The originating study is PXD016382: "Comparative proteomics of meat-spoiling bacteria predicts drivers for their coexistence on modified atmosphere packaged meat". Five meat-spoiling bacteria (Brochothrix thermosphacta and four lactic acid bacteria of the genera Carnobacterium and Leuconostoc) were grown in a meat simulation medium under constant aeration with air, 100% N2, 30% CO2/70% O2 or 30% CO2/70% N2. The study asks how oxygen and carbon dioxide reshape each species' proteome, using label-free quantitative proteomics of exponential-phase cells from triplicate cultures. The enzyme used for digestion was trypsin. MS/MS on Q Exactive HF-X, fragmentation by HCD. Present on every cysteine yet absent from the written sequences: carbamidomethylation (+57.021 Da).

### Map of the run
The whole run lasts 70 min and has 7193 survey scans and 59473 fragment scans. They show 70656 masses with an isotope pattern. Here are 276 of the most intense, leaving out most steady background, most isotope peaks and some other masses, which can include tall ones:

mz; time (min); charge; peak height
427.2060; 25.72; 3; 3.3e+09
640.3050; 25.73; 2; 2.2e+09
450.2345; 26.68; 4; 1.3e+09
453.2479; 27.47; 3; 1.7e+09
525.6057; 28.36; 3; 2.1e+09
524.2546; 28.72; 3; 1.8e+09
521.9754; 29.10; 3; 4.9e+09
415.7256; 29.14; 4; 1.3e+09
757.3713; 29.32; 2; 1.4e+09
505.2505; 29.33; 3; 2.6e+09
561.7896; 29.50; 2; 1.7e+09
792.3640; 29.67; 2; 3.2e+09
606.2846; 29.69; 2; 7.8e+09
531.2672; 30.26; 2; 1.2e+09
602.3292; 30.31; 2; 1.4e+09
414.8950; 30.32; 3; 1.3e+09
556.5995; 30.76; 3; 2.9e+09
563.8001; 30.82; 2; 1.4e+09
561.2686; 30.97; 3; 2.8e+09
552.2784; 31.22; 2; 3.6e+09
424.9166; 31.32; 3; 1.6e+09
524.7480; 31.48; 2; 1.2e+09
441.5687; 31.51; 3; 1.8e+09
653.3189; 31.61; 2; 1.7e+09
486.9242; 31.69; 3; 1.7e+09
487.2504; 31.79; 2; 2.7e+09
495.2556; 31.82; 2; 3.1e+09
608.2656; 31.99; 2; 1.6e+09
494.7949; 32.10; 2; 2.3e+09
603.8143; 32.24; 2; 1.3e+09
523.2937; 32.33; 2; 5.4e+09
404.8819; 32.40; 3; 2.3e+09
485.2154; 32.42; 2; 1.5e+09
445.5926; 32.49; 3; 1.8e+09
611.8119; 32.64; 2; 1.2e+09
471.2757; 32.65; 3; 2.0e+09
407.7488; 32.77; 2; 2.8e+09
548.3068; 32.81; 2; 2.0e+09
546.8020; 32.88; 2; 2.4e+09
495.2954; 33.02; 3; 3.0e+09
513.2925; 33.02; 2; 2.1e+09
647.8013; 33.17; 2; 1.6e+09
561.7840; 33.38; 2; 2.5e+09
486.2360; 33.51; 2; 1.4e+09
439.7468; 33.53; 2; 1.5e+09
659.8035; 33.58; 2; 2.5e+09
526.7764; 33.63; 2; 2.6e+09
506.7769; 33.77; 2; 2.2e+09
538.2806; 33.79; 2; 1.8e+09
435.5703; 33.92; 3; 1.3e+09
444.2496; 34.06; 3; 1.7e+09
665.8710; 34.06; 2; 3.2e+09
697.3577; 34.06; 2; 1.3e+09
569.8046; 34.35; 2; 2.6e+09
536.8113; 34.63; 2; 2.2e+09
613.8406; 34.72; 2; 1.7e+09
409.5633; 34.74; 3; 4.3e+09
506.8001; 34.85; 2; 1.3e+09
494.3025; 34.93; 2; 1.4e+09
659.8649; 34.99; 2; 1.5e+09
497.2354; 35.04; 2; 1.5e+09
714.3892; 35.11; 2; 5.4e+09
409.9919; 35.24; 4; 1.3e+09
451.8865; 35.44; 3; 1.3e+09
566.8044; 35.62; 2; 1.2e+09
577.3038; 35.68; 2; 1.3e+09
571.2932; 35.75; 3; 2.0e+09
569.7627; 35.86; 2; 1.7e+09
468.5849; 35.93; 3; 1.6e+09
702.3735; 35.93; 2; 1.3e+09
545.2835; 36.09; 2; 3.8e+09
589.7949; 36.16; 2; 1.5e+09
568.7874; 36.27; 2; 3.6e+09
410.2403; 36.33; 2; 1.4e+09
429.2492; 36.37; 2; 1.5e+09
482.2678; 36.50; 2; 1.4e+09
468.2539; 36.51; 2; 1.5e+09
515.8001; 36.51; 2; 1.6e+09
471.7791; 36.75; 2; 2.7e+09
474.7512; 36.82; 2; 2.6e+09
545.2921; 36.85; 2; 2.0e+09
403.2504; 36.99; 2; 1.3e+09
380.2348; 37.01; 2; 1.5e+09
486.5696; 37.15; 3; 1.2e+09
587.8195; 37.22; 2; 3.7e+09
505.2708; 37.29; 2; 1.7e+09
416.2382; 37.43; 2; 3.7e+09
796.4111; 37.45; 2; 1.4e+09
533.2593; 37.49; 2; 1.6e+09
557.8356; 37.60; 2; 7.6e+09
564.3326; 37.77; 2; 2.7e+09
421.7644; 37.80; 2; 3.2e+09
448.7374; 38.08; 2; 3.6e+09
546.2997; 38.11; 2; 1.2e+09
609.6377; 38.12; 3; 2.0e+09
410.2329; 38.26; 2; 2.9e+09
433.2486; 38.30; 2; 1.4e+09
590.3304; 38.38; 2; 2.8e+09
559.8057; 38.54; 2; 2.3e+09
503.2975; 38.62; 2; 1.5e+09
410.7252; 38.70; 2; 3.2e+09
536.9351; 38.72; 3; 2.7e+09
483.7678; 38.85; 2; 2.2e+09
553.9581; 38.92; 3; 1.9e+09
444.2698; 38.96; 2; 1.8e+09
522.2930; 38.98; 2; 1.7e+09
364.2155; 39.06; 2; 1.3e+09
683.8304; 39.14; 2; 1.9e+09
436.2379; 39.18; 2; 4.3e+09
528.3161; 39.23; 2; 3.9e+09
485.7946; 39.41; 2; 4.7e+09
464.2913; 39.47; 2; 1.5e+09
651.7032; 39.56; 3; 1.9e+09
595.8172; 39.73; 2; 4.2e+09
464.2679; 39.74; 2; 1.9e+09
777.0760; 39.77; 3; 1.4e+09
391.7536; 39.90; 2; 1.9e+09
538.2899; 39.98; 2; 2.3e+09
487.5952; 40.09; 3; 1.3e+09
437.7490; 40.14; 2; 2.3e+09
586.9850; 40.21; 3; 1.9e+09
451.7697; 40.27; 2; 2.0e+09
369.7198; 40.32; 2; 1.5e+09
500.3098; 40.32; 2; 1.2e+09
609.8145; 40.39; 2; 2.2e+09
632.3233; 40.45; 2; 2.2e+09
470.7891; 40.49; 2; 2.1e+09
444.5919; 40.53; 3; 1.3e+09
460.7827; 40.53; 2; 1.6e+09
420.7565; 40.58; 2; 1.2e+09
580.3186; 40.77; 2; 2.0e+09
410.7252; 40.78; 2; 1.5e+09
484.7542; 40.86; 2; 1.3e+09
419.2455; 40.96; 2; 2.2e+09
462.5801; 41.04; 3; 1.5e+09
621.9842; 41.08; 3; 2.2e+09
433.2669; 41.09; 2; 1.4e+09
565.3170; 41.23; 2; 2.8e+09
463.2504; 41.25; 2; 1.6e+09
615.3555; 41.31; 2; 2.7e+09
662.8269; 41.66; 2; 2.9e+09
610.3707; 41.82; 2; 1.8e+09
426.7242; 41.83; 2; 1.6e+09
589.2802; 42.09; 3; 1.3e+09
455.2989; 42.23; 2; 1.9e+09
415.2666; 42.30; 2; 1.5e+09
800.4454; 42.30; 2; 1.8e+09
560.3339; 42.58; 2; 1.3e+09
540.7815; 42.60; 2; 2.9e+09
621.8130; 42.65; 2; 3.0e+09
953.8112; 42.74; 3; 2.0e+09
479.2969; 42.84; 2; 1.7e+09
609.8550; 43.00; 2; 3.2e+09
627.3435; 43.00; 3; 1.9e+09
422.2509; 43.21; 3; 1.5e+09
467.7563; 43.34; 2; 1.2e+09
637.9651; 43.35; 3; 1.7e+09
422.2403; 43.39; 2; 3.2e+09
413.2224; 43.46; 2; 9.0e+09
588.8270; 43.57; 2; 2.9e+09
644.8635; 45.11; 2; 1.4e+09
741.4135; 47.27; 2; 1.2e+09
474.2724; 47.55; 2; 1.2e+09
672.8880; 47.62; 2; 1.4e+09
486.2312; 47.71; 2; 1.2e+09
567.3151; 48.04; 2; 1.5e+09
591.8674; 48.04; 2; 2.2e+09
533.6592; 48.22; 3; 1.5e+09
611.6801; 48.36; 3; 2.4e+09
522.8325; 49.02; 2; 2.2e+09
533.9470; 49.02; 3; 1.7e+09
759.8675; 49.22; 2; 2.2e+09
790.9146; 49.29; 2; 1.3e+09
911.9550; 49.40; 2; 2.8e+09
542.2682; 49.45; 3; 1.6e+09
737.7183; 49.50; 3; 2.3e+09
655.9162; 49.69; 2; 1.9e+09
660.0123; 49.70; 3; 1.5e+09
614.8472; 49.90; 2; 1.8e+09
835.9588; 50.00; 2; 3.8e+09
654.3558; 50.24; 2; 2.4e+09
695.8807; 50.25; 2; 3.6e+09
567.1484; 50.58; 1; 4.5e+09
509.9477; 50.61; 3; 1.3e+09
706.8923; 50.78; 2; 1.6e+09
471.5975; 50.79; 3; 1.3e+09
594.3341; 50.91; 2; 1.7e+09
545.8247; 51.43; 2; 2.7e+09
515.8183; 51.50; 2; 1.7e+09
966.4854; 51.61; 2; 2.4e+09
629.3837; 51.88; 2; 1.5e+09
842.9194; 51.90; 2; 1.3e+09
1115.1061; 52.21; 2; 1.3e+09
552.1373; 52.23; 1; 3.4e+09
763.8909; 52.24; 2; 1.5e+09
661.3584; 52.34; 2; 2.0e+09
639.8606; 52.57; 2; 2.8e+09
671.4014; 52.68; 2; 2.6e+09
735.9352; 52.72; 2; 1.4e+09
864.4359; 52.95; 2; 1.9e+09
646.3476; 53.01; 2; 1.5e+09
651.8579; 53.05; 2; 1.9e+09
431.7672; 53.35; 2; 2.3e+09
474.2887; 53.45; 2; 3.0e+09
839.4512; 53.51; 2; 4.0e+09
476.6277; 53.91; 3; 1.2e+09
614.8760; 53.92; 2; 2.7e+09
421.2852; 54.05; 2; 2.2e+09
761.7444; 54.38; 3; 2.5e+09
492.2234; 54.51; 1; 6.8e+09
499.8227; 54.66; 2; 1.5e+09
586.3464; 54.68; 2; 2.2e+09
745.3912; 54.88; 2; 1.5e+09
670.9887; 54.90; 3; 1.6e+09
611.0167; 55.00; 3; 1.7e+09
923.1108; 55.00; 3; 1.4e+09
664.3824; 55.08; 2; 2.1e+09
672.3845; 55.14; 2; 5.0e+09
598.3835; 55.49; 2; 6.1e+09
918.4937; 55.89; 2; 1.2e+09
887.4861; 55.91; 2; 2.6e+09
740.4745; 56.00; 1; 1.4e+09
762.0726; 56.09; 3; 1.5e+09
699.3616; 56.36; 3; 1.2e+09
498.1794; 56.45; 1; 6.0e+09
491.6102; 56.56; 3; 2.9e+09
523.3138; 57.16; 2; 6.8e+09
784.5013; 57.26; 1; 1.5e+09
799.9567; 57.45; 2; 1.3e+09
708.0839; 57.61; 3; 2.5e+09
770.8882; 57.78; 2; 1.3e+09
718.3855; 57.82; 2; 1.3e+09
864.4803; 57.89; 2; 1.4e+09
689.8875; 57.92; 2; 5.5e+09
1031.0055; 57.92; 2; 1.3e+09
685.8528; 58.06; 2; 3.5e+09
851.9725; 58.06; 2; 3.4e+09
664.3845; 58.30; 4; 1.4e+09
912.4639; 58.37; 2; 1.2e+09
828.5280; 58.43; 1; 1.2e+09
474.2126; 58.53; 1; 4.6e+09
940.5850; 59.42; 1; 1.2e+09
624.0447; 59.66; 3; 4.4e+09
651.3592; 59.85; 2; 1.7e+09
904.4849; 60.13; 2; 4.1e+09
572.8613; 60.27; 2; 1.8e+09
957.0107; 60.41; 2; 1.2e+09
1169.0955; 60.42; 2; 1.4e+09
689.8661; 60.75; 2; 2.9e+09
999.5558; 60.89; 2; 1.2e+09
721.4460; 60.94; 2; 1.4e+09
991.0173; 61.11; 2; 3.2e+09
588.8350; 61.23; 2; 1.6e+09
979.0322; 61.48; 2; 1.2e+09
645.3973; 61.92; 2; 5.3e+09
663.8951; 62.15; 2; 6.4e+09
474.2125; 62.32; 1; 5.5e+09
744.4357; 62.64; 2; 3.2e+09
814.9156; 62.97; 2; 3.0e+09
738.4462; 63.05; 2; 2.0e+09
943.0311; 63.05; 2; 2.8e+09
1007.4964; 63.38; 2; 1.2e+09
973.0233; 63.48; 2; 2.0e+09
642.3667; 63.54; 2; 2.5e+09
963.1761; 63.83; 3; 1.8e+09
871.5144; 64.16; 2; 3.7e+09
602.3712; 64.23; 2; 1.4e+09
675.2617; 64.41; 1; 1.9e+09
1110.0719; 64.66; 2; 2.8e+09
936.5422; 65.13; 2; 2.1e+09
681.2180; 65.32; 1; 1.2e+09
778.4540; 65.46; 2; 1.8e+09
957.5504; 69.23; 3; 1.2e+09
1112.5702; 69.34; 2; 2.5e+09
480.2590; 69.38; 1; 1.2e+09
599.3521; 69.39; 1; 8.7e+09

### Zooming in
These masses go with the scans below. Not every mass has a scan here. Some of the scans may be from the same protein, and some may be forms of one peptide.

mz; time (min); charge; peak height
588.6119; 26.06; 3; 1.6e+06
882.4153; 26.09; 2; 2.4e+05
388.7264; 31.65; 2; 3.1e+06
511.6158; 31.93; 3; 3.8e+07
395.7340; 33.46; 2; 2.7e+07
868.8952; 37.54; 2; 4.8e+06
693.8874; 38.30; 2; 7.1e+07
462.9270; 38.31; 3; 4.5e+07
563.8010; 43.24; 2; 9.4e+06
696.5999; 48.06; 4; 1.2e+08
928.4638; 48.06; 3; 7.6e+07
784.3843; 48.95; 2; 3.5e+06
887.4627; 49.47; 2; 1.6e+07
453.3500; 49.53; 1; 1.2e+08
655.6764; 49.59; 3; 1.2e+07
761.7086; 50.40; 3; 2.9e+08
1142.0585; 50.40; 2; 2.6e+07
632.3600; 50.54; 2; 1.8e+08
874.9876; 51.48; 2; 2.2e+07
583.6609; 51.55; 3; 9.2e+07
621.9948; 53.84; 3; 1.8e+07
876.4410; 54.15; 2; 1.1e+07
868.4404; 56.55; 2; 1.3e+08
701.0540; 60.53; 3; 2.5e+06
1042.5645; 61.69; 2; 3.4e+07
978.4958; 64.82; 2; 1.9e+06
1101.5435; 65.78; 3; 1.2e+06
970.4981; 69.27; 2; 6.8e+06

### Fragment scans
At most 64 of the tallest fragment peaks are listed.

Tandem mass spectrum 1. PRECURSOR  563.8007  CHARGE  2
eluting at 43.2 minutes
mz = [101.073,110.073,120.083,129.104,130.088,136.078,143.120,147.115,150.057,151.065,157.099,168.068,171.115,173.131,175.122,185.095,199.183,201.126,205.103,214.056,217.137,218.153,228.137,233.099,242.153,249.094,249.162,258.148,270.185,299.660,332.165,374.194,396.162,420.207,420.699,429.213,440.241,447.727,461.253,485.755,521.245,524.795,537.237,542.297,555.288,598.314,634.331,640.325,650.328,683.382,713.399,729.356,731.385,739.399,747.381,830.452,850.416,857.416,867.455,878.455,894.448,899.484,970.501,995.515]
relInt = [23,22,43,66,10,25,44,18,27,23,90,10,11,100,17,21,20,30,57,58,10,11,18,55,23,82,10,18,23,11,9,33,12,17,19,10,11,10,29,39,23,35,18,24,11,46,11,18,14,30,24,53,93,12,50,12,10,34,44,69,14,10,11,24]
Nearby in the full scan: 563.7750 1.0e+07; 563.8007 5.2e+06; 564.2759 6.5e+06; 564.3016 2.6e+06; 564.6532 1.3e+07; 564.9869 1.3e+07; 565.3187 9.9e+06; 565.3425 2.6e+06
Fragment matches:
175.12,y1 +R
461.25,y4 +ANT
598.31,y5 +H
299.66,y5^2+
729.36,y6 +M
857.42,y7 +Q
429.21,y7^2+
970.50,y8 +L
485.76,y8^2+
157.10,b1 +(carb)-I
270.19,b2 +L
420.21,y7-H2O^2+
420.70,y7-NH3^2+
129.10,a1
555.29,parent-NH3^2+
101.07,imm. Q
110.07,imm. H
Putative IDs:
- (carb)-ILQMHANTR (0.85)
Protein: Elongation factor G (fusA, A0A2R7ZU98)

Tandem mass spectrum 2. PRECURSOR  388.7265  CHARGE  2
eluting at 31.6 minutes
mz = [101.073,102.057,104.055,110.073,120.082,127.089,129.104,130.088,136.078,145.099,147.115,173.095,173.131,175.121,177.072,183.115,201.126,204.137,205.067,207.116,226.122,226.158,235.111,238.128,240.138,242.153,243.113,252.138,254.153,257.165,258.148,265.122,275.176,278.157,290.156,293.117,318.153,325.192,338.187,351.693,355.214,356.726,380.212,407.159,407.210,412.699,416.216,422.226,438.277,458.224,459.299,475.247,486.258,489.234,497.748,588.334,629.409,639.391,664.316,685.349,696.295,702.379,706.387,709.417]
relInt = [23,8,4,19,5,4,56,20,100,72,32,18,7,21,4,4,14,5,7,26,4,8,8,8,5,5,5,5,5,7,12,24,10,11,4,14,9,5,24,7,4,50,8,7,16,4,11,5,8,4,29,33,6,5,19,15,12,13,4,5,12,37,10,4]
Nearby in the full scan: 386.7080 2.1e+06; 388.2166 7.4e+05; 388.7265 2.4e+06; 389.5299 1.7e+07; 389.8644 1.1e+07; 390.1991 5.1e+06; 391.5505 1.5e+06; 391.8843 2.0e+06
Fragment matches:
147.12,y1 +K
275.18,y2 +Q
459.30,y4 +AL
629.41,y6 +GI
205.07,b2 +M(ox)G
318.15,b3 +I
129.10,y1-H2O
130.09,y1-NH3
257.17,y2-H2O
258.15,y2-NH3
254.15,b3-CH4SO
325.19,b4-CH4SO
438.28,b5-CH4SO
177.07,a2
290.16,a3
356.73,parent-CH4SO^2+
380.21,parent-NH3^2+
101.07,imm. Q
104.06,imm. M
Putative IDs:
- M(ox)GIALQK (0.99)
Protein: Elongation factor G (fusA, A0A2R7ZU98)

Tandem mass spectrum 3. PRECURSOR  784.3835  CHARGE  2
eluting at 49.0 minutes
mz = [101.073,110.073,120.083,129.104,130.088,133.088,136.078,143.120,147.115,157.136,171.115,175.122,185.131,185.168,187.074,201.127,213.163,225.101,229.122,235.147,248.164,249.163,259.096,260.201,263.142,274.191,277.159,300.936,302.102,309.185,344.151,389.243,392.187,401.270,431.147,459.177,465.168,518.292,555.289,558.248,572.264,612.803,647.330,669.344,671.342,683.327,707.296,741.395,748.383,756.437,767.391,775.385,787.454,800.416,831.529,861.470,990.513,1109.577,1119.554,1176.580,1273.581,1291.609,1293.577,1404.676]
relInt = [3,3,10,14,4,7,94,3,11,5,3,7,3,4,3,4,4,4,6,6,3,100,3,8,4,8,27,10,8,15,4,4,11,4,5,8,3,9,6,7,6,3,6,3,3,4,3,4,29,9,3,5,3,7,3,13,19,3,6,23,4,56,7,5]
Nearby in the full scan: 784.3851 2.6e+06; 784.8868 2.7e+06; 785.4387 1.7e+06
Fragment matches:
147.12,y1 +K
260.20,y2 +L
389.24,y3 +E
518.29,y4 +E
647.33,y5 +E
748.38,y6 +T
861.47,y7 +I
990.51,y8 +E
1119.55,y9 +E
1176.58,y10 +G
1291.61,y11 +D
277.16,b2 +YL
392.19,b3 +D
707.30,b6 +GEE
129.10,y1-H2O
130.09,y1-NH3
249.16,a2
775.39,parent-H2O^2+
187.07,int. GE
201.13,int. LD-CO
229.12,int. LD
259.10,int. EE
302.10,int. DGE
431.15,int. DGEE
136.08,imm. Y
Putative IDs:
- YLDGEEITEEELK (0.99)
Protein: Elongation factor G (fusA, A0A2R7ZU98)

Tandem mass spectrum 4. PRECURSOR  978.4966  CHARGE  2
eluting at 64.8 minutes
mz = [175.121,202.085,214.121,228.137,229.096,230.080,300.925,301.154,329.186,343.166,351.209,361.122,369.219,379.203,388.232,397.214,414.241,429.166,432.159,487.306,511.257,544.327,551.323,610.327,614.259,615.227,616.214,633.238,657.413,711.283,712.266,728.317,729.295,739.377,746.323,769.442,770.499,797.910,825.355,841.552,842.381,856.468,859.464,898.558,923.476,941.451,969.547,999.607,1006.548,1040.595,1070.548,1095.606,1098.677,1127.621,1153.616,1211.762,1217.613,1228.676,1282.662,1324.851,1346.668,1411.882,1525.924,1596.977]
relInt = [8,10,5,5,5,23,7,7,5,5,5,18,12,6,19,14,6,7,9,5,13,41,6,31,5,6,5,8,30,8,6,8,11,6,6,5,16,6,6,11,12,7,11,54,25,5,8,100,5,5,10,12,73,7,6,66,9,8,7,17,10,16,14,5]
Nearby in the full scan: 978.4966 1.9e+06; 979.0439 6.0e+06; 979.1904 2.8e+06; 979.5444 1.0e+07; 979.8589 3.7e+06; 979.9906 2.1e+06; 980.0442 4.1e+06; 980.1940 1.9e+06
Fragment matches:
923.48,y9
1070.55,y10 +F
1217.61,y11 +F
1346.67,y12 +E
397.21,b4
511.26,b5 +N
610.33,b6 +V
739.38,b7 +E
1006.55,y10-CH4SO
1153.62,y11-CH4SO
1282.66,y12-CH4SO
379.20,b4-H2O
369.22,a4
Putative IDs:
- (pyro)-QATINVEFFPVM(ox)AGSAFK (0.90)
Protein: Elongation factor G (fusA, A0A2R7ZU98)

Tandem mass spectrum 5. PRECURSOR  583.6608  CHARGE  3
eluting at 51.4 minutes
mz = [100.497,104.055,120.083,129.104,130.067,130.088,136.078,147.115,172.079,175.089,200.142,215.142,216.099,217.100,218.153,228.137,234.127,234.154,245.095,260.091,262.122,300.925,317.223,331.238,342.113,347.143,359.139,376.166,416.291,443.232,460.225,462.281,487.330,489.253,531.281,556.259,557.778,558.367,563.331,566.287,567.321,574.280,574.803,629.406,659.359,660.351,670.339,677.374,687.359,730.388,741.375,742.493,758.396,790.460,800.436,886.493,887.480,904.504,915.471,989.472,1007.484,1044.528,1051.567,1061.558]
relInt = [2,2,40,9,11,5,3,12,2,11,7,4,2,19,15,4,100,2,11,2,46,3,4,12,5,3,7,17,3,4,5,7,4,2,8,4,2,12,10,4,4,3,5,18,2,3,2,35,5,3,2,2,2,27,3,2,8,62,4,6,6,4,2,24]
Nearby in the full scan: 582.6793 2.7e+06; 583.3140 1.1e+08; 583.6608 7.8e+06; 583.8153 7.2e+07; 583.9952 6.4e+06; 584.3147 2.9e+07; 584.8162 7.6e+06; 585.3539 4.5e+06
Fragment matches:
147.12,y1 +K
317.22,y3 +GL
416.29,y4 +V
487.33,y5 +A
558.37,y6 +A
629.41,y7 +A
742.49,y8 +I
1007.48,b9
129.10,y1-H2O
130.09,y1-NH3
567.32,b5-H2O
730.39,b6-H2O
989.47,b9-H2O
215.14,a2
136.08,imm. Y
Putative IDs:
- EIDKVYSGDIAAAVGLK (0.90)
Protein: Elongation factor G (fusA, A0A2R7ZU98)

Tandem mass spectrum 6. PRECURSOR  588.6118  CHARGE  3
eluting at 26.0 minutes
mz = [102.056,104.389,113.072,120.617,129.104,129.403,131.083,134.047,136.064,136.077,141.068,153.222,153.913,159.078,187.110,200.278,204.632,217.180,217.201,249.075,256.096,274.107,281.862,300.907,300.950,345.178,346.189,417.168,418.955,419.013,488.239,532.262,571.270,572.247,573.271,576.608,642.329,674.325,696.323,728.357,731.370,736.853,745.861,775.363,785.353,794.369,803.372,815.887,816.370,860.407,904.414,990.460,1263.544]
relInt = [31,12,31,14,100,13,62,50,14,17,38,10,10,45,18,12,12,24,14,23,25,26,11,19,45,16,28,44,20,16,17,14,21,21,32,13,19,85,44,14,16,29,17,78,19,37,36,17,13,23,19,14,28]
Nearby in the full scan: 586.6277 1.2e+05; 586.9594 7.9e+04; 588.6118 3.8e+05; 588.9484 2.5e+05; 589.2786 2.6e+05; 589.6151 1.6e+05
Fragment matches:
134.05,y1 +D
249.08,y2 +D
417.17,y4 +PA
573.27,y5 +R
775.36,y7 +TT
904.41,y8 +E
1263.54,y11 +TEE
696.32,y12^2+ +K
745.86,y13^2+ +V
803.37,y14^2+ +D
159.08,b2 +GT
274.11,b3 +D
731.37,b7
860.41,b8 +E
674.33,b12^2+
815.89,b15^2+ +PAD
736.85,y13-H2O^2+
794.37,y14-H2O^2+
141.07,b2-H2O
256.10,b3-H2O
131.08,a2
488.24,int. KTEE
102.06,imm. E
Putative IDs:
- GTDVKTEEETTRPADD (0.99)
Protein: Elongation factor G (fusA, A0A2R7ZU98)

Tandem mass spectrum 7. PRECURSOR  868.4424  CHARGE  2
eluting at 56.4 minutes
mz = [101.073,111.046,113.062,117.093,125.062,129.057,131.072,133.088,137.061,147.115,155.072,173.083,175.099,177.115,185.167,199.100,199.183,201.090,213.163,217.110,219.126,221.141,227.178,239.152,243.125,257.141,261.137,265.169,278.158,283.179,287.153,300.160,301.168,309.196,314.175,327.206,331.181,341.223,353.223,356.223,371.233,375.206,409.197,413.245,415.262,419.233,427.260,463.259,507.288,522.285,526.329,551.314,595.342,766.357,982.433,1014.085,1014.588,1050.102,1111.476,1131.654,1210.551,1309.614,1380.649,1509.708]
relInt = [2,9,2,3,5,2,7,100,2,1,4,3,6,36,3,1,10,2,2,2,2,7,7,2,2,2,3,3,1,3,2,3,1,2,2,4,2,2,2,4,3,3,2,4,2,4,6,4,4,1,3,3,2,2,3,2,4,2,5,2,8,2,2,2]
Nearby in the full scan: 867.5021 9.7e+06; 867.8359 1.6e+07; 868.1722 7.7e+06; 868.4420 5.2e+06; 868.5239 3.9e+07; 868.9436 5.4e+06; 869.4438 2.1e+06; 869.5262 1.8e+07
Fragment matches:
147.12,y1 +K
278.16,y2 +M
409.20,y3 +M
522.29,y4 +L
766.36,y6 +ED
982.43,y8 +TD
1111.48,y9 +E
1210.55,y10 +V
1309.61,y11 +V
1380.65,y12 +A
1509.71,y13 +E
227.18,b2 +LI
356.22,b3 +E
427.26,b4 +A
526.33,b5 +V
199.18,a2
Putative IDs:
- LIEAVVETDEDLMMK (0.99)
Protein: Elongation factor G (fusA, A0A2R7ZU98)

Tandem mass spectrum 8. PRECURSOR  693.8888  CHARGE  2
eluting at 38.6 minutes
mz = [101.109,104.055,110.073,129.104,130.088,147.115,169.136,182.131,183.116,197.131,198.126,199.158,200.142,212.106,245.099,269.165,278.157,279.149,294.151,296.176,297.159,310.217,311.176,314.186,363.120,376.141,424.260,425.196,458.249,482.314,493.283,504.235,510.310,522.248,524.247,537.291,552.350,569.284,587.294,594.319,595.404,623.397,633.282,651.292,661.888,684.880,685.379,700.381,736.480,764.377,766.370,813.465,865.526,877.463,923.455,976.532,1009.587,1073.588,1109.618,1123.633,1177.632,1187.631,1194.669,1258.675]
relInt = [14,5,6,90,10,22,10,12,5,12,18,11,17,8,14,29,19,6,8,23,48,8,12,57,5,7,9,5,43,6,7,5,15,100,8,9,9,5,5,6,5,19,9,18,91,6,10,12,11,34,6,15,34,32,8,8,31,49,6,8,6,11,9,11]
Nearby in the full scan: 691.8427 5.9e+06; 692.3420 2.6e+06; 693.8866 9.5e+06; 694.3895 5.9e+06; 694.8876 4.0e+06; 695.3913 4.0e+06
Fragment matches:
147.12,y1 +K
278.16,y2 +M
425.20,y3 +M(ox)
522.25,y4 +P
651.29,y5 +E
764.38,y6 +L
877.46,y7 +I
976.53,y8 +V
1073.59,y9 +P
1187.63,y10 +N
594.32,y10^2+
1258.68,y11 +A
200.14,b2 +KA
314.19,b3 +N
510.31,b5 +PV
623.40,b6 +I
736.48,b7 +L
865.53,b8 +E
1109.62,b10 +PM(ox)
129.10,y1-H2O
130.09,y1-NH3
458.25,y4-CH4SO
504.24,y4-H2O
587.29,y5-CH4SO
633.28,y5-H2O
700.38,y6-CH4SO
813.47,y7-CH4SO
1009.59,y9-CH4SO
1123.63,y10-CH4SO
1194.67,y11-CH4SO
182.13,b2-H2O
183.12,b2-NH3
296.18,b3-H2O
297.16,b3-NH3
493.28,b5-NH3
424.26,b8-H2O^2+
101.11,a1
482.31,a5
595.40,a6
661.89,parent-CH4SO^2+
684.88,parent-H2O^2+
685.38,parent-NH3^2+
169.14,int. PV-CO
197.13,int. PV
212.11,int. NP
245.10,int. PM(ox)
310.22,int. PVI
311.18,int. NPV
376.14,int. PM(ox)M
552.35,int. PVILE
104.06,imm. M
Putative IDs:
- KANPVILEPM(ox)MK (0.95)
Protein: Elongation factor G (fusA, A0A2R7ZU98)

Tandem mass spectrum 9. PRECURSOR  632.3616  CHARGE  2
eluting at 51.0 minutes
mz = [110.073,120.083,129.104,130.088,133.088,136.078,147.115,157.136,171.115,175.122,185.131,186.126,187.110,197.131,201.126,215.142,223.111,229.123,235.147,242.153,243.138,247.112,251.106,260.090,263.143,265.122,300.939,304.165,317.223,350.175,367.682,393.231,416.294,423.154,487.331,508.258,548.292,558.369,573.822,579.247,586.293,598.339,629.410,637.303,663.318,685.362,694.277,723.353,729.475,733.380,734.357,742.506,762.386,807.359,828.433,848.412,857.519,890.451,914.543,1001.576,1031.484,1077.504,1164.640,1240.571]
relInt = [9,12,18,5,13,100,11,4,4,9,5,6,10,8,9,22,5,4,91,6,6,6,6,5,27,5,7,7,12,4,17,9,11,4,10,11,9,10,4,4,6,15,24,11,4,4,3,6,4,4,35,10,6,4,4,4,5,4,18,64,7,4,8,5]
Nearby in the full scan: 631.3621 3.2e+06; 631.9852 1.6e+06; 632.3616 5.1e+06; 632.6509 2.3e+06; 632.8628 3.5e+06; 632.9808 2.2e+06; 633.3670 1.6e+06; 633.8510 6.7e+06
Compared with scan 5, the neutral mass is about 485.25 Da lighter. Recurring here: that scan's y1, y3, y4, y5, y6 and y7.
Fragment matches:
147.12,y1 +K
317.22,y3 +GL
416.29,y4 +V
487.33,y5 +A
558.37,y6 +A
629.41,y7 +A
857.52,y9 +DI
914.54,y10 +G
1001.58,y11 +S
1164.64,y12 +Y
263.14,b2 +VY
350.18,b3 +S
129.10,y1-H2O
130.09,y1-NH3
573.82,y12-H2O^2+
235.15,a2
157.14,int. IA-CO
171.12,int. AV
185.13,int. IA
201.13,int. DI-CO
223.11,int. YS-CO
229.12,int. DI
242.15,int. AAV
251.11,int. YS
260.09,int. SGD
423.15,int. YSGD
136.08,imm. Y
Putative IDs:
- VYSGDIAAAVGLK (0.99)
Protein: Elongation factor G (fusA, A0A2R7ZU98)

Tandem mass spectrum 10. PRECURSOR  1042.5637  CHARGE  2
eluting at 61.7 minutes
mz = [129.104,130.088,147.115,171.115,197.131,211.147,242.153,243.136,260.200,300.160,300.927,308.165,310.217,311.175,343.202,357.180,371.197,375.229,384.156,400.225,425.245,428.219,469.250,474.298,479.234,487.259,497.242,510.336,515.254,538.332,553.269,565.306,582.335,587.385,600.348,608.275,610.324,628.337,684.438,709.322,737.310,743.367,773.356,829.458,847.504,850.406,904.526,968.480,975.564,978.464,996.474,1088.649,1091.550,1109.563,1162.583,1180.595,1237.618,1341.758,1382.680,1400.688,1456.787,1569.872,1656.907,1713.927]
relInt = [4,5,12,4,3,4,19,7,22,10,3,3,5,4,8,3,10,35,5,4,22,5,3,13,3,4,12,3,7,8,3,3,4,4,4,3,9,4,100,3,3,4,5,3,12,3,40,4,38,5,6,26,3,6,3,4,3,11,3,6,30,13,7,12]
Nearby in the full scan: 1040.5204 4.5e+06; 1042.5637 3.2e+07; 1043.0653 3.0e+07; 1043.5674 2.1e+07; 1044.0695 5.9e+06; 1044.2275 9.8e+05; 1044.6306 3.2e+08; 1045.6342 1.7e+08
Fragment matches:
147.12,y1 +K
260.20,y2 +I
375.23,y3 +D
474.30,y4 +V
587.39,y5 +L
684.44,y6 +P
847.50,y7 +Y
904.53,y8 +G
975.56,y9 +A
1088.65,y10 +L
1341.76,y13 +N(-nh3)GV
1456.79,y14 +D
1569.87,y15 +L
1656.91,y16 +S
1713.93,y17 +G
242.15,b3 +AGL
371.20,b4 +E
428.22,b5 +G
515.25,b6 +S
628.34,b7 +L
743.37,b8 +D
996.47,b11 +N(-nh3)GV
1109.56,b12 +L
1180.60,b13 +A
1237.62,b14 +G
1400.69,b15 +Y
129.10,y1-H2O
130.09,y1-NH3
497.24,b6-H2O
610.32,b7-H2O
978.46,b11-H2O
1091.55,b12-H2O
1162.58,b13-H2O
1382.68,b15-H2O
343.20,a4
400.23,a5
487.26,a6
968.48,a11
171.12,int. GL
211.15,int. PL
243.14,int. LE
300.16,int. GLE
310.22,int. PLV
357.18,int. GLEG
425.25,int. PLVD
538.33,int. PLVDI
Putative IDs:
- AGLEGSLDN(-nh3)GVLAGYPLVDIK (0.70)
Protein: Elongation factor G (fusA, A0A2R7ZU98), if the peptide is right

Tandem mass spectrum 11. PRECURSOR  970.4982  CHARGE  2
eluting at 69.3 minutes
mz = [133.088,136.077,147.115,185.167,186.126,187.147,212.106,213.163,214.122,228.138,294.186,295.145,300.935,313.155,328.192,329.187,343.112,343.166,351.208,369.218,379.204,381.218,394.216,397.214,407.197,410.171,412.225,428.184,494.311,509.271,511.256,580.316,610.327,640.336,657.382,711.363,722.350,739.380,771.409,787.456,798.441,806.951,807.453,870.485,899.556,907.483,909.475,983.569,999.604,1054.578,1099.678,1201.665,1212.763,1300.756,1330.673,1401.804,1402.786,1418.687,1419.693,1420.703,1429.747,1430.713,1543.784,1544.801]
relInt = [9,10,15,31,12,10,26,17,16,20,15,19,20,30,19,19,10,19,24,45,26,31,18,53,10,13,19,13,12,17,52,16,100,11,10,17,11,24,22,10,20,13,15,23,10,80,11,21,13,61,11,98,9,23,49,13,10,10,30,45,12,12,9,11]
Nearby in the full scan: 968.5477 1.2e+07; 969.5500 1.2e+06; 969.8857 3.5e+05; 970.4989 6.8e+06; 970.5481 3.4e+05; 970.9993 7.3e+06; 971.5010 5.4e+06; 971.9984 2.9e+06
Compared with scan 4, this peptide measures about 16.00 Da lighter. Recurring here: that scan's b4, b5, b6 and b7. Moved by the same mass: that scan's y9 to 907.48, y12 to 1330.67.
Fragment matches:
147.12,y1 +K
294.19,y2 +F
509.27,y5 +GSA
580.32,y6 +A
711.36,y7 +M
907.48,y9 +PV
1330.67,y12 +EFF
1429.75,y13 +V
1543.78,y14 +N
397.21,b4
511.26,b5 +N
610.33,b6 +V
739.38,b7 +E
379.20,b4-H2O
722.35,b7-NH3
369.22,a4
329.19,int. TIN
343.17,int. NVE
Putative IDs:
- (pyro)-QATINVEFFPVMAGSAFK (0.98)
Protein: Elongation factor G (fusA, A0A2R7ZU98)

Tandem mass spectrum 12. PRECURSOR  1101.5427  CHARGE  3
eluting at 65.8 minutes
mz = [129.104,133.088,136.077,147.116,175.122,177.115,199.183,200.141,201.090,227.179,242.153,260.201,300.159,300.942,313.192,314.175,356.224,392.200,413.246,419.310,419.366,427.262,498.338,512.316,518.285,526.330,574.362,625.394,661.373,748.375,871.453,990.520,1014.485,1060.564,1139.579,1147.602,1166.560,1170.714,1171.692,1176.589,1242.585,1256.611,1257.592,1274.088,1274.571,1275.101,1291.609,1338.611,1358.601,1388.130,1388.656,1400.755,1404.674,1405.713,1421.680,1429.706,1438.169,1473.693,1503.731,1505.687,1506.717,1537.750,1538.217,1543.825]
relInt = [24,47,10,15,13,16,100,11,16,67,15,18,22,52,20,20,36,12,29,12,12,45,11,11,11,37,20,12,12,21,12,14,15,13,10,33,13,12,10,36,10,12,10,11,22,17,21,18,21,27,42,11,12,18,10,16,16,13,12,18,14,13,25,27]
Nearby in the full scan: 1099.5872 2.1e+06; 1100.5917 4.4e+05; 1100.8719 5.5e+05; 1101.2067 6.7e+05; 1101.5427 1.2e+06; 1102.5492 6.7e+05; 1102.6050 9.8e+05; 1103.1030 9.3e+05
Fragment matches:
147.12,y1 +K
260.20,y2 +L
518.29,y4 +EE
748.38,y6 +TE
990.52,y8 +EI
1176.59,y10 +GE
1291.61,y11 +D
1404.67,y12 +L
1274.09,y21^2+
1338.61,y22^2+ +E
1388.13,y23^2+ +V
1537.75,y26^2+ +EAV
227.18,b2 +LI
356.22,b3 +E
427.26,b4 +A
526.33,b5 +V
625.39,b6 +V
129.10,y1-H2O
1274.57,y11-NH3
199.18,a2
498.34,a5
300.16,int. EAV
314.18,int. IEA
413.25,int. IEAV
136.08,imm. Y
Putative IDs:
- LIEAVVETDEDLMM(ox)KYLDGEEITEEELK with an M+2 precursor (0.50)
- LIEAVVETDEDLM(ox)MKYLDGEEITEEELK with an M+2 precursor (0.40)
These differ only in where the modification sits.
Protein: Elongation factor G (fusA, A0A2R7ZU98)

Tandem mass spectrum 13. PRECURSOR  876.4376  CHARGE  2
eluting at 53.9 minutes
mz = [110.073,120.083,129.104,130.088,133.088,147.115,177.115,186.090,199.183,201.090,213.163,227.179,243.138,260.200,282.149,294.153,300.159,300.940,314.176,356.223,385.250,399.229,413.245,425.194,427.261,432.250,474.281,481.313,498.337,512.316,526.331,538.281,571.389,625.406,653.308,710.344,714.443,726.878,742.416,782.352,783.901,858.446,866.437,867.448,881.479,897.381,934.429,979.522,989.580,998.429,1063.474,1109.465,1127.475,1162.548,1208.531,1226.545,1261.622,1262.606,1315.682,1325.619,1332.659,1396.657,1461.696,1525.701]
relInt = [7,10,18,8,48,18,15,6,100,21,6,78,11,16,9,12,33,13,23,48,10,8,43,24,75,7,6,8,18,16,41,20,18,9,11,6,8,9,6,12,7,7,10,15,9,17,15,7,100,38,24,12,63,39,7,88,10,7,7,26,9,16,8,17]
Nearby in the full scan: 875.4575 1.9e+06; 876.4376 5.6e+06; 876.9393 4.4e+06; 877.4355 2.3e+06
Relative to scan 7, this peptide measures about 15.99 Da heavier. Recurring here: scan 7's b2, b3, b4, b5 and y1. Shifted by that mass: that scan's y2 to 294.15, y3 to 425.19, y4 to 538.28, y6 to 782.35, y8 to 998.43.
Fragment matches:
147.12,y1 +K
294.15,y2 +M(ox)
425.19,y3 +M
538.28,y4 +L
653.31,y5 +D
782.35,y6 +E
897.38,y7 +D
998.43,y8 +T
1127.48,y9 +E
1226.55,y10 +V
1325.62,y11 +V
1396.66,y12 +A
1525.70,y13 +E
227.18,b2 +LI
356.22,b3 +E
427.26,b4 +A
526.33,b5 +V
625.41,b6 +V
129.10,y1-H2O
130.09,y1-NH3
474.28,y4-CH4SO
934.43,y8-CH4SO
1063.47,y9-CH4SO
1109.47,y9-H2O
1162.55,y10-CH4SO
1208.53,y10-H2O
1261.62,y11-CH4SO
1332.66,y12-CH4SO
1461.70,y13-CH4SO
199.18,a2
498.34,a5
201.09,int. EA
243.14,int. IE
282.15,int. EAV-H2O
300.16,int. EAV
314.18,int. IEA
399.23,int. EAVV
413.25,int. IEAV
Putative IDs:
- LIEAVVETDEDLMM(ox)K (0.95)
Protein: Elongation factor G (fusA, A0A2R7ZU98)

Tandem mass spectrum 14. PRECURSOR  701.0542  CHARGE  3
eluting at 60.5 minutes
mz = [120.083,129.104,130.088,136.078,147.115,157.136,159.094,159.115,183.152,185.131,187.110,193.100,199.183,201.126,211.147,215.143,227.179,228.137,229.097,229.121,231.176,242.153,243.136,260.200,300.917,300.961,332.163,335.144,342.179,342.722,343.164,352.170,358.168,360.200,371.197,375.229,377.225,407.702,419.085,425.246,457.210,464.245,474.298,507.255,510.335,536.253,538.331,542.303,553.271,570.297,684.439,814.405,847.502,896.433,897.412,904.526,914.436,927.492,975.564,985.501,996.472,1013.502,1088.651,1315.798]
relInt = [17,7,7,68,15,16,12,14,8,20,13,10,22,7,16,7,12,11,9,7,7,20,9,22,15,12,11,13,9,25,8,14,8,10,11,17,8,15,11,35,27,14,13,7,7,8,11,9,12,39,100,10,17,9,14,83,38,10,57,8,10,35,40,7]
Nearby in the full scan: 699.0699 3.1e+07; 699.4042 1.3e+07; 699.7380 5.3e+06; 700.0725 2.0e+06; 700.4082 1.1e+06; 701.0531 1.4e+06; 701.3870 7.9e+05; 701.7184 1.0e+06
Fragment matches:
147.12,y1 +K
260.20,y2 +I
375.23,y3 +D
474.30,y4 +V
684.44,y6 +PL
342.72,y6^2+
847.50,y7 +Y
904.53,y8 +G
975.56,y9 +A
1088.65,y10 +L
242.15,b3 +AGL
371.20,b4 +E
914.44,b10
1013.50,b11 +V
129.10,y1-H2O
130.09,y1-NH3
897.41,b10-NH3
996.47,b11-NH3
985.50,a11
157.14,int. LA-CO
183.15,int. PL-CO
185.13,int. LA
201.13,int. SL
211.15,int. PL
215.14,int. LE-CO
229.12,int. LD
243.14,int. LE
343.16,int. LDN
425.25,int. PLVD
538.33,int. PLVDI
136.08,imm. Y
Putative IDs:
- AGLEGSLDNGVLAGYPLVDIK (0.99)
Protein: Elongation factor G (fusA, A0A2R7ZU98)

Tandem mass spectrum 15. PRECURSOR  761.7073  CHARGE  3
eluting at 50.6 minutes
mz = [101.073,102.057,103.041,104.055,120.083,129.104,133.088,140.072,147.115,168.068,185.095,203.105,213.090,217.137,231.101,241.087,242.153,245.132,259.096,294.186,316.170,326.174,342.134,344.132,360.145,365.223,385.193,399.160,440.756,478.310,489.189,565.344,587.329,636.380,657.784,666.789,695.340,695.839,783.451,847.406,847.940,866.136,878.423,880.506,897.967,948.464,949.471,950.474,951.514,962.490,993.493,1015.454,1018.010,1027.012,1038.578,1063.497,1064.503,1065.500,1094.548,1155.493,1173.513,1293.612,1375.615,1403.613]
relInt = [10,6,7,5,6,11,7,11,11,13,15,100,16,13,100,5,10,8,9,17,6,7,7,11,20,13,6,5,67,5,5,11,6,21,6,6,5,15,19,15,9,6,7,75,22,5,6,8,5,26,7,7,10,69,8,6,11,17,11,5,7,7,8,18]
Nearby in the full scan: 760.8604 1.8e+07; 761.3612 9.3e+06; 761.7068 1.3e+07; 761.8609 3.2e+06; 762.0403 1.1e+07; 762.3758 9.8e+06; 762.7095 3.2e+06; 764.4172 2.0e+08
Fragment matches:
147.12,y1 +K
294.19,y2 +F
365.22,y3 +A
478.31,y4 +L
565.34,y5 +S
636.38,y6 +A
783.45,y7 +F
880.51,y8 +P
440.76,y8^2+
1038.58,y10 +SA
897.97,y17^2+
962.49,y18^2+ +E
1027.01,y19^2+ +E
231.10,b2 +TE
360.15,b3 +E
489.19,b4 +E
666.79,b12^2+
1403.61,b13 +A
129.10,y1-H2O
1018.01,y19-H2O^2+
213.09,b2-H2O
342.13,b3-H2O
657.78,b12-H2O^2+
203.11,a2
1375.62,a13
217.14,int. PF-CO
241.09,int. EE-H2O
245.13,int. PF
259.10,int. EE
316.17,int. APF
399.16,int. PADD
587.33,int. PFASLA
102.06,imm. E
120.08,imm. F
Putative IDs:
- TEEETTRPADDSAPFASLAFK (0.99)
Protein: Elongation factor G (fusA, A0A2R7ZU98)

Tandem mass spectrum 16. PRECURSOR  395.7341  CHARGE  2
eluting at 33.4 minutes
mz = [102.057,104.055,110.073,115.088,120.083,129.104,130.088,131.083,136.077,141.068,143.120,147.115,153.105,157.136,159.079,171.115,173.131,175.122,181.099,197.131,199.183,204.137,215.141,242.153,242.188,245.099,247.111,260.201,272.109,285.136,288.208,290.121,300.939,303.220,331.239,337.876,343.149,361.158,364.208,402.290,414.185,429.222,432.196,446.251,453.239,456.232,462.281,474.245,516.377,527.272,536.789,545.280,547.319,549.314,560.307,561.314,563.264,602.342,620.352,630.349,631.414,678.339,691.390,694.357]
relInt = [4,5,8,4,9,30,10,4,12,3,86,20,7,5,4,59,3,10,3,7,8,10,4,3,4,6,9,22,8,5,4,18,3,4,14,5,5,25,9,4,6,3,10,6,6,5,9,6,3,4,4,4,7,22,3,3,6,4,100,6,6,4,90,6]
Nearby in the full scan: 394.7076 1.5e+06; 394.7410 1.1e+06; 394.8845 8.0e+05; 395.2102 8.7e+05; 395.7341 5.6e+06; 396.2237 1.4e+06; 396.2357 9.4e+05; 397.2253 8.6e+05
Fragment matches:
147.12,y1 +K
260.20,y2 +L
331.24,y3 +A
462.28,y4 +M
549.31,y5 +S
620.35,y6 +A
691.39,y7 +A
171.12,b2 +VA
242.15,b3 +A
129.10,y1-H2O
130.09,y1-NH3
242.19,y2-H2O
602.34,y6-H2O
153.11,b2-H2O
143.12,a2
131.08,int. AS-CO
141.07,int. AS-H2O
159.08,int. AS
272.11,int. ASM-H2O
290.12,int. ASM
361.16,int. AASM
104.06,imm. M
Putative IDs:
- VAASMALK (0.99)
Protein: Elongation factor G (fusA, A0A2R7ZU98)

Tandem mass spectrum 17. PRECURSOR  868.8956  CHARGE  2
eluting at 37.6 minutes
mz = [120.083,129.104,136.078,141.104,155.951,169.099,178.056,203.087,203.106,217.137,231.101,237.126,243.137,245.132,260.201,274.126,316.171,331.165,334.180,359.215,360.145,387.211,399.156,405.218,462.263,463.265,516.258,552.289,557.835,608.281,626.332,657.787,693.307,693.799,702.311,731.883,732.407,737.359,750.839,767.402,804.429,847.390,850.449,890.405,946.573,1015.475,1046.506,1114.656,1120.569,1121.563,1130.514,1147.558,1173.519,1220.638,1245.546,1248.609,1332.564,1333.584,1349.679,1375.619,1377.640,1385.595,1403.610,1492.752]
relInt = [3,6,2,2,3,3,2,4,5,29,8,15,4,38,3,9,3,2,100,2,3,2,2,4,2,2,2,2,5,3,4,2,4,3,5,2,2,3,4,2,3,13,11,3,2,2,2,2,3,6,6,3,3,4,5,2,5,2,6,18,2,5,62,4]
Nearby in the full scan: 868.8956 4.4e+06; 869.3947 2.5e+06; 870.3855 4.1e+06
Relative to scan 15, the neutral mass is about 546.32 Da lighter. Shared peaks include that scan's b2, b3 and b13. Shifted by that mass: that scan's y7 to 237.13 (y2 here), y8 to 334.18 (y3 here).
Fragment matches:
237.13,y2 +FA
334.18,y3 +P
405.22,y4 +A
890.41,y9
1046.51,y10 +R
1147.56,y11 +T
1248.61,y12 +T
1377.64,y13 +E
231.10,b2 +TE
360.15,b3 +E
847.39,b7
1015.48,b9 +PA
1130.51,b10 +D
1245.55,b11 +D
1332.56,b12 +S
1403.61,b13 +A
702.31,b13^2+
750.84,b14^2+ +P
316.17,y3-H2O
387.21,y4-H2O
657.79,b12-H2O^2+
1385.60,b13-H2O
693.31,b13-H2O^2+
693.80,b13-NH3^2+
203.11,a2
1375.62,a13
141.10,int. PA-CO
169.10,int. PA
217.14,int. PF-CO
245.13,int. PF
399.16,int. PADD
120.08,imm. F
Putative IDs:
- TEEETTRPADDSAPFA (0.99)
Protein: Elongation factor G (fusA, A0A2R7ZU98)

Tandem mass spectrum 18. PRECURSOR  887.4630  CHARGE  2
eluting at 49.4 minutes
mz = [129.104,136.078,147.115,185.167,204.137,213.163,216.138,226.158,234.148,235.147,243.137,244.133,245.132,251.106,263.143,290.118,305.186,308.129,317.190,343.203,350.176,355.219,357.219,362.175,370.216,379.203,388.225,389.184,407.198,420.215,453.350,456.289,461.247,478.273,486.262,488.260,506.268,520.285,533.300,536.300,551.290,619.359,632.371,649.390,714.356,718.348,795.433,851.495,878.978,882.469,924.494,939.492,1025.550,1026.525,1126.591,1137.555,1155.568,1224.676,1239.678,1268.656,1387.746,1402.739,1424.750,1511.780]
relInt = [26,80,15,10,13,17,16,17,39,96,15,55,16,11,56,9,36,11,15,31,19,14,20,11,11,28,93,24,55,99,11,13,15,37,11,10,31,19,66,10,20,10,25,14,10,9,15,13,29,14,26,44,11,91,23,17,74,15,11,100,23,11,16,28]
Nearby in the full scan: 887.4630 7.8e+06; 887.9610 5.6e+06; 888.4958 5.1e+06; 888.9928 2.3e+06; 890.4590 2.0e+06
Fragment matches:
147.12,y1 +K
234.15,y2 +S
305.19,y3 +A
420.22,y4 +N(deam)
533.30,y5 +L
632.37,y6 +V
795.43,y7 +Y
882.47,y8 +S
939.49,y9 +G
1026.53,y10 +S
1155.57,y11 +E
1268.66,y12 +L
1424.75,y14 +GV
1511.78,y15 +S
263.14,b2 +VY
350.18,b3 +S
407.20,b4 +G
506.27,b5 +V
619.36,b6 +L
129.10,y1-H2O
216.14,y2-H2O
461.25,y9-H2O^2+
1137.56,y11-H2O
245.13,b2-H2O
389.18,b4-H2O
488.26,b5-H2O
235.15,a2
379.20,a4
478.27,a5
185.17,int. VL-CO
213.16,int. VL
243.14,int. LE
244.13,int. SGV
251.11,int. YS
290.12,int. YSG-H2O
308.13,int. YSG
357.22,int. SGVL
136.08,imm. Y
Putative IDs:
- VYSGVLESGSYVLN(deam)ASK (0.99)
Protein: Elongation factor G (fusA, A0A2R7ZU98)

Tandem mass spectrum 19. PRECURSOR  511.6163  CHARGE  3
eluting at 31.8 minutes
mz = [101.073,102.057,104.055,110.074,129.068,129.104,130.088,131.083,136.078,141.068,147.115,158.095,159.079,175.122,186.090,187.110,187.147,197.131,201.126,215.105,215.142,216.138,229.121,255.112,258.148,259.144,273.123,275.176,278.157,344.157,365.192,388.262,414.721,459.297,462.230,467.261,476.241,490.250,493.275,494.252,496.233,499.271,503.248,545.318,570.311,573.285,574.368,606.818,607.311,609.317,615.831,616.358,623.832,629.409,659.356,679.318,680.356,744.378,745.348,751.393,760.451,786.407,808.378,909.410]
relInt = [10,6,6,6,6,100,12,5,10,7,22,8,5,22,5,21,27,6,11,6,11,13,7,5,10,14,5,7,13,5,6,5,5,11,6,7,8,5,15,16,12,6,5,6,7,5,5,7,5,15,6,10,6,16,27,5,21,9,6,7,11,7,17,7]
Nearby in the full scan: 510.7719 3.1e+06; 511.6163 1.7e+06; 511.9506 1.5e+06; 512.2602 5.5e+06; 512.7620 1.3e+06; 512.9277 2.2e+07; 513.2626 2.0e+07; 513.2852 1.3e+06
Against scan 2, the neutral mass is about 756.39 Da heavier. Recurring here: scan 2's y1, y2, y4 and y6.
Fragment matches:
147.12,y1 +K
275.18,y2 +Q
388.26,y3 +L
459.30,y4 +A
629.41,y6 +GI
760.45,y7 +M
623.83,y11^2+
659.36,y12^2+ +A
216.14,b2 +SK
129.10,y1-H2O
130.09,y1-NH3
258.15,y2-NH3
101.07,imm. Q
104.06,imm. M
Putative IDs:
- SKADQDKMGIALQK (0.99)
Protein: Elongation factor G (fusA, A0A2R7ZU98)
Looks chimeric with: GTNAALMM(ox)AK (2+, m/z 512.26): b2 159.08, b3 273.12, y3 365.19, y4 496.23, y5 609.32, y6 680.36, y7 751.39

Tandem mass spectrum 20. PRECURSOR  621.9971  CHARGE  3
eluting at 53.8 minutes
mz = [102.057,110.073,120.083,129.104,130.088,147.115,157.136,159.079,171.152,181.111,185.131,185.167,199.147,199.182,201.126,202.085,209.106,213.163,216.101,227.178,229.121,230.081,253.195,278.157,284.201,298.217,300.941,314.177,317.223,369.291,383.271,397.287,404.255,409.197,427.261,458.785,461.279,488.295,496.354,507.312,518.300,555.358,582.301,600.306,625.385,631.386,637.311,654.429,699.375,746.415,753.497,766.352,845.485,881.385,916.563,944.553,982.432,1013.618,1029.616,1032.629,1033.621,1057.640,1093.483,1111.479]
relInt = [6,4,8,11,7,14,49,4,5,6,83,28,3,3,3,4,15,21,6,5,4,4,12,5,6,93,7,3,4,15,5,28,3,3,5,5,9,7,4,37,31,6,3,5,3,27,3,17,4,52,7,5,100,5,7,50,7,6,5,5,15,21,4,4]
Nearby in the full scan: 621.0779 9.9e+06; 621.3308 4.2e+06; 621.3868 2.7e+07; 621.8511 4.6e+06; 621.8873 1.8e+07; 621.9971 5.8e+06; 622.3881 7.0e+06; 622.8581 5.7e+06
Compared with scan 7, the neutral mass is about 128.10 Da heavier. Recurring here: that scan's y1, y2, y3, y6, y8 and y9. Shifted by that mass: that scan's b4 to 555.36 (b5 here), b5 to 654.43 (b6 here).
Fragment matches:
147.12,y1 +K
278.16,y2 +M
409.20,y3 +M
637.31,y5 +DL
766.35,y6 +E
881.39,y7 +D
982.43,y8 +T
1111.48,y9 +E
555.36,b5
654.43,b6 +V
753.50,b7 +V
129.10,y1-H2O
130.09,y1-NH3
102.06,imm. E
Putative IDs:
- KLIEAVVETDEDLMMK (0.90)
Protein: Elongation factor G (fusA, A0A2R7ZU98)
Looks chimeric with: ALLVVDIGGSAVK (2+, m/z 621.39): b2 185.13, b3 298.22, y3 317.22, b4 397.29, y4 404.26, y5 461.28, b5 496.35, y6 518.30, y7 631.39, y8 746.42, y9 845.49, y10 944.55, y11 1057.64

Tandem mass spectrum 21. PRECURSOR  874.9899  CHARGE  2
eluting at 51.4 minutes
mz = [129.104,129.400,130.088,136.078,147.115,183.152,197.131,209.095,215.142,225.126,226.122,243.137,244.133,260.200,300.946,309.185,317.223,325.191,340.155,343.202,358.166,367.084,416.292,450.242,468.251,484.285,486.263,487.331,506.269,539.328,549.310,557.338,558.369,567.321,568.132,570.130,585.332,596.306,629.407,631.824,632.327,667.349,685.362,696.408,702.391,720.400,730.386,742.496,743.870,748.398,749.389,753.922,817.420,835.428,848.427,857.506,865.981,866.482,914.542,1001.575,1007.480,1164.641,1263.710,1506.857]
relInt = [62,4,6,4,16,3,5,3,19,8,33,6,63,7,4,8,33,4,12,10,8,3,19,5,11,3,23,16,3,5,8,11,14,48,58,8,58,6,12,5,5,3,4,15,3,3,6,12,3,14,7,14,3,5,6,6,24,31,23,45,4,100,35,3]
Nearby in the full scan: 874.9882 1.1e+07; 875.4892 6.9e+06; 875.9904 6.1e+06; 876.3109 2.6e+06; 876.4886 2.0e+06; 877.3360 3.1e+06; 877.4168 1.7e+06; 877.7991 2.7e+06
Same neutral mass as scan 5, at another charge and at about the same time. The peaks in common include scan 5's b9, y1, y3, y4, y5, y6, y7 and y8.
Fragment matches:
147.12,y1 +K
260.20,y2 +L
317.22,y3 +G
416.29,y4 +V
487.33,y5 +A
558.37,y6 +A
629.41,y7 +A
742.50,y8 +I
914.54,y10 +GD
1001.58,y11 +S
1164.64,y12 +Y
1263.71,y13 +V
696.41,y14^2+ +K
753.92,y15^2+ +D
243.14,b2 +EI
358.17,b3 +D
486.26,b4 +K
585.33,b5 +V
748.40,b6 +Y
835.43,b7 +S
1007.48,b9 +GD
596.31,b11^2+ +IA
631.82,b12^2+ +A
667.35,b13^2+ +A
129.10,y1-H2O
130.09,y1-NH3
225.13,b2-H2O
340.16,b3-H2O
468.25,b4-H2O
567.32,b5-H2O
730.39,b6-H2O
817.42,b7-H2O
215.14,a2
557.34,a5
720.40,a6
865.98,parent-H2O^2+
244.13,int. DK
343.20,int. DKV
506.27,int. DKVY
136.08,imm. Y
632.33,b12^2+ M+1
866.48,parent-H2O^2+ M+1
Putative IDs:
- EIDKVYSGDIAAAVGLK (0.99)
Protein: Elongation factor G (fusA, A0A2R7ZU98)

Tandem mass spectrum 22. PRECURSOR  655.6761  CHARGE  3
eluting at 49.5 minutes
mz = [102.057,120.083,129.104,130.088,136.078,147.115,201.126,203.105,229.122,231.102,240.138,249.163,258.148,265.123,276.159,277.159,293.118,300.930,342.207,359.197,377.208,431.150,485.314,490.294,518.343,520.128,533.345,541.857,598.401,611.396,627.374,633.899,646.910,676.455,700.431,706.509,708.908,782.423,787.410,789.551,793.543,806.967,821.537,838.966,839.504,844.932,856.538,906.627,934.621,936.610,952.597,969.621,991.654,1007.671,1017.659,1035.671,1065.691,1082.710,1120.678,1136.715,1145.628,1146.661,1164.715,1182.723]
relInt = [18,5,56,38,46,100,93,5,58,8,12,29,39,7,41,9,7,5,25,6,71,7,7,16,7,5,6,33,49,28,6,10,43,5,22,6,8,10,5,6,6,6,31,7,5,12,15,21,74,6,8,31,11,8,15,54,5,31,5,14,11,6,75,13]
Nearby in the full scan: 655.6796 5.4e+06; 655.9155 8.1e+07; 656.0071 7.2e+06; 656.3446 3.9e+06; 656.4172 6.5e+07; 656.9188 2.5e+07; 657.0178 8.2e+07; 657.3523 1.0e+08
Fragment matches:
1145.63,y10
787.41,y14^2+
844.93,y15^2+ +D
277.16,b2 +YL
249.16,a2
136.08,imm. Y
Putative IDs:
- YLDGEEITEEELKAGIR (0.60)
Protein: Elongation factor G (fusA, A0A2R7ZU98), if the peptide is right

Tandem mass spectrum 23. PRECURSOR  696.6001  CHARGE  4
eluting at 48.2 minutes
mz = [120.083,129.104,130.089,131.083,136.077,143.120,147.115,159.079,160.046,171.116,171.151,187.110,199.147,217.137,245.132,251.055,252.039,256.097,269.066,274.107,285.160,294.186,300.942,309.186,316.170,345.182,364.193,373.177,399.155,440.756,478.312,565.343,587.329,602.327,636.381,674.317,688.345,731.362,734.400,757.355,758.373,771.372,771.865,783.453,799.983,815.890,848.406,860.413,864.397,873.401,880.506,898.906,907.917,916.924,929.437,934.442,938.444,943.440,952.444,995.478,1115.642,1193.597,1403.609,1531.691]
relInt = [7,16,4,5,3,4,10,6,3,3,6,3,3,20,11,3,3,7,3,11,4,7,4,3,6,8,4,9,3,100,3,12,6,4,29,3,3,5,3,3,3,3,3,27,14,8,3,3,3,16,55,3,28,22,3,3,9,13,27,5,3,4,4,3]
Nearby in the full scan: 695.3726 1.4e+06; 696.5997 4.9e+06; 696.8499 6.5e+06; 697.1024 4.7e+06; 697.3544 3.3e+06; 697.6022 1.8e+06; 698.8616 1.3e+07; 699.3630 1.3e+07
Against scan 15, the neutral mass is about 500.27 Da heavier. Shared peaks include scan 15's y1, y2, y4, y5, y6, y7, y8 and y8^2+. Moved by the same mass, divided by the ion's charge: that scan's b2 to 731.36 (b7 here), b3 to 860.41 (b8 here), b12^2+ to 916.92 (b17^2+ here).
Fragment matches:
147.12,y1 +K
294.19,y2 +F
478.31,y4 +LA
565.34,y5 +S
636.38,y6 +A
783.45,y7 +F
880.51,y8 +P
440.76,y8^2+
159.08,b2 +GT
274.11,b3 +D
373.18,b4 +V
602.33,b6 +KT
731.36,b7 +E
860.41,b8 +E
758.37,b14^2+
815.89,b15^2+ +D
873.40,b16^2+ +D
916.92,b17^2+ +S
952.44,b18^2+ +A
129.10,y1-H2O
130.09,y1-NH3
256.10,b3-H2O
864.40,b16-H2O^2+
907.92,b17-H2O^2+
943.44,b18-H2O^2+
131.08,a2
345.18,a4
217.14,int. PF-CO
245.13,int. PF
316.17,int. APF
399.16,int. PADD
587.33,int. PFASLA
120.08,imm. F
Putative IDs:
- GTDVKTEEETTRPADDSAPFASLAFK (0.99)
Protein: Elongation factor G (fusA, A0A2R7ZU98)

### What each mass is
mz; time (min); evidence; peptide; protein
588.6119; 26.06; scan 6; GTDVKTEEETTRPADD; fusA
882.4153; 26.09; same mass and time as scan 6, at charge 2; GTDVKTEEETTRPADD; fusA
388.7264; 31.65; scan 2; M(ox)GIALQK; fusA
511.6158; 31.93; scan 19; SKADQDKMGIALQK; fusA
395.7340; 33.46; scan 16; VAASMALK; fusA
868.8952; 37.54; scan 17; TEEETTRPADDSAPFA; fusA
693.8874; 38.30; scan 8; KANPVILEPM(ox)MK; fusA
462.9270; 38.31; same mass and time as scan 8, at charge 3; KANPVILEPM(ox)MK; fusA
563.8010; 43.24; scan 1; (carb)-ILQMHANTR; fusA
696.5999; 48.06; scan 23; GTDVKTEEETTRPADDSAPFASLAFK; fusA
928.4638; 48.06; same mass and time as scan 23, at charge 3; GTDVKTEEETTRPADDSAPFASLAFK; fusA
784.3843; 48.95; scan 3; YLDGEEITEEELK; fusA
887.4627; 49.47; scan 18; VYSGVLESGSYVLN(deam)ASK; fusA
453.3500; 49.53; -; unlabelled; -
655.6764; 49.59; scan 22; YLDGEEITEEELKAGIR (uncertain); fusA, if the peptide is right
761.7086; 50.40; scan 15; TEEETTRPADDSAPFASLAFK; fusA
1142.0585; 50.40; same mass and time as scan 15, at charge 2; TEEETTRPADDSAPFASLAFK; fusA
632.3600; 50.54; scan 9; VYSGDIAAAVGLK; fusA
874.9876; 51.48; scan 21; EIDKVYSGDIAAAVGLK; fusA
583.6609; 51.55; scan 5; EIDKVYSGDIAAAVGLK; fusA
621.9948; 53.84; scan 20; KLIEAVVETDEDLMMK; fusA
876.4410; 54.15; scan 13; LIEAVVETDEDLMM(ox)K; fusA
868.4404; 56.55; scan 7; LIEAVVETDEDLMMK; fusA
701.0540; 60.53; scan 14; AGLEGSLDNGVLAGYPLVDIK; fusA
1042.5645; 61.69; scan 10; AGLEGSLDN(-nh3)GVLAGYPLVDIK (uncertain); fusA, if the peptide is right
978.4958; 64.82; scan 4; (pyro)-QATINVEFFPVM(ox)AGSAFK; fusA
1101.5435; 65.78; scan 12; LIEAVVETDEDLMM(ox)KYLDGEEITEEELK with an M+2 precursor (site uncertain); fusA
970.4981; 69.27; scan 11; (pyro)-QATINVEFFPVMAGSAFK; fusA

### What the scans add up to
- Scans 1, 2, 3, 4, 5, 6, 7, 8, 9, 11, 12, 13, 14, 15, 16, 17, 18, 19, 20, 21 and 23: 18 peptides of Elongation factor G (fusA, A0A2R7ZU98). These scans cover residues 214-242, 247-264, 290-315, 330-346, 355-363, 365-381, 416-429, 543-563, 583-590 and 595-606 of its 693 residues. Scans 10 and 22 may belong here too.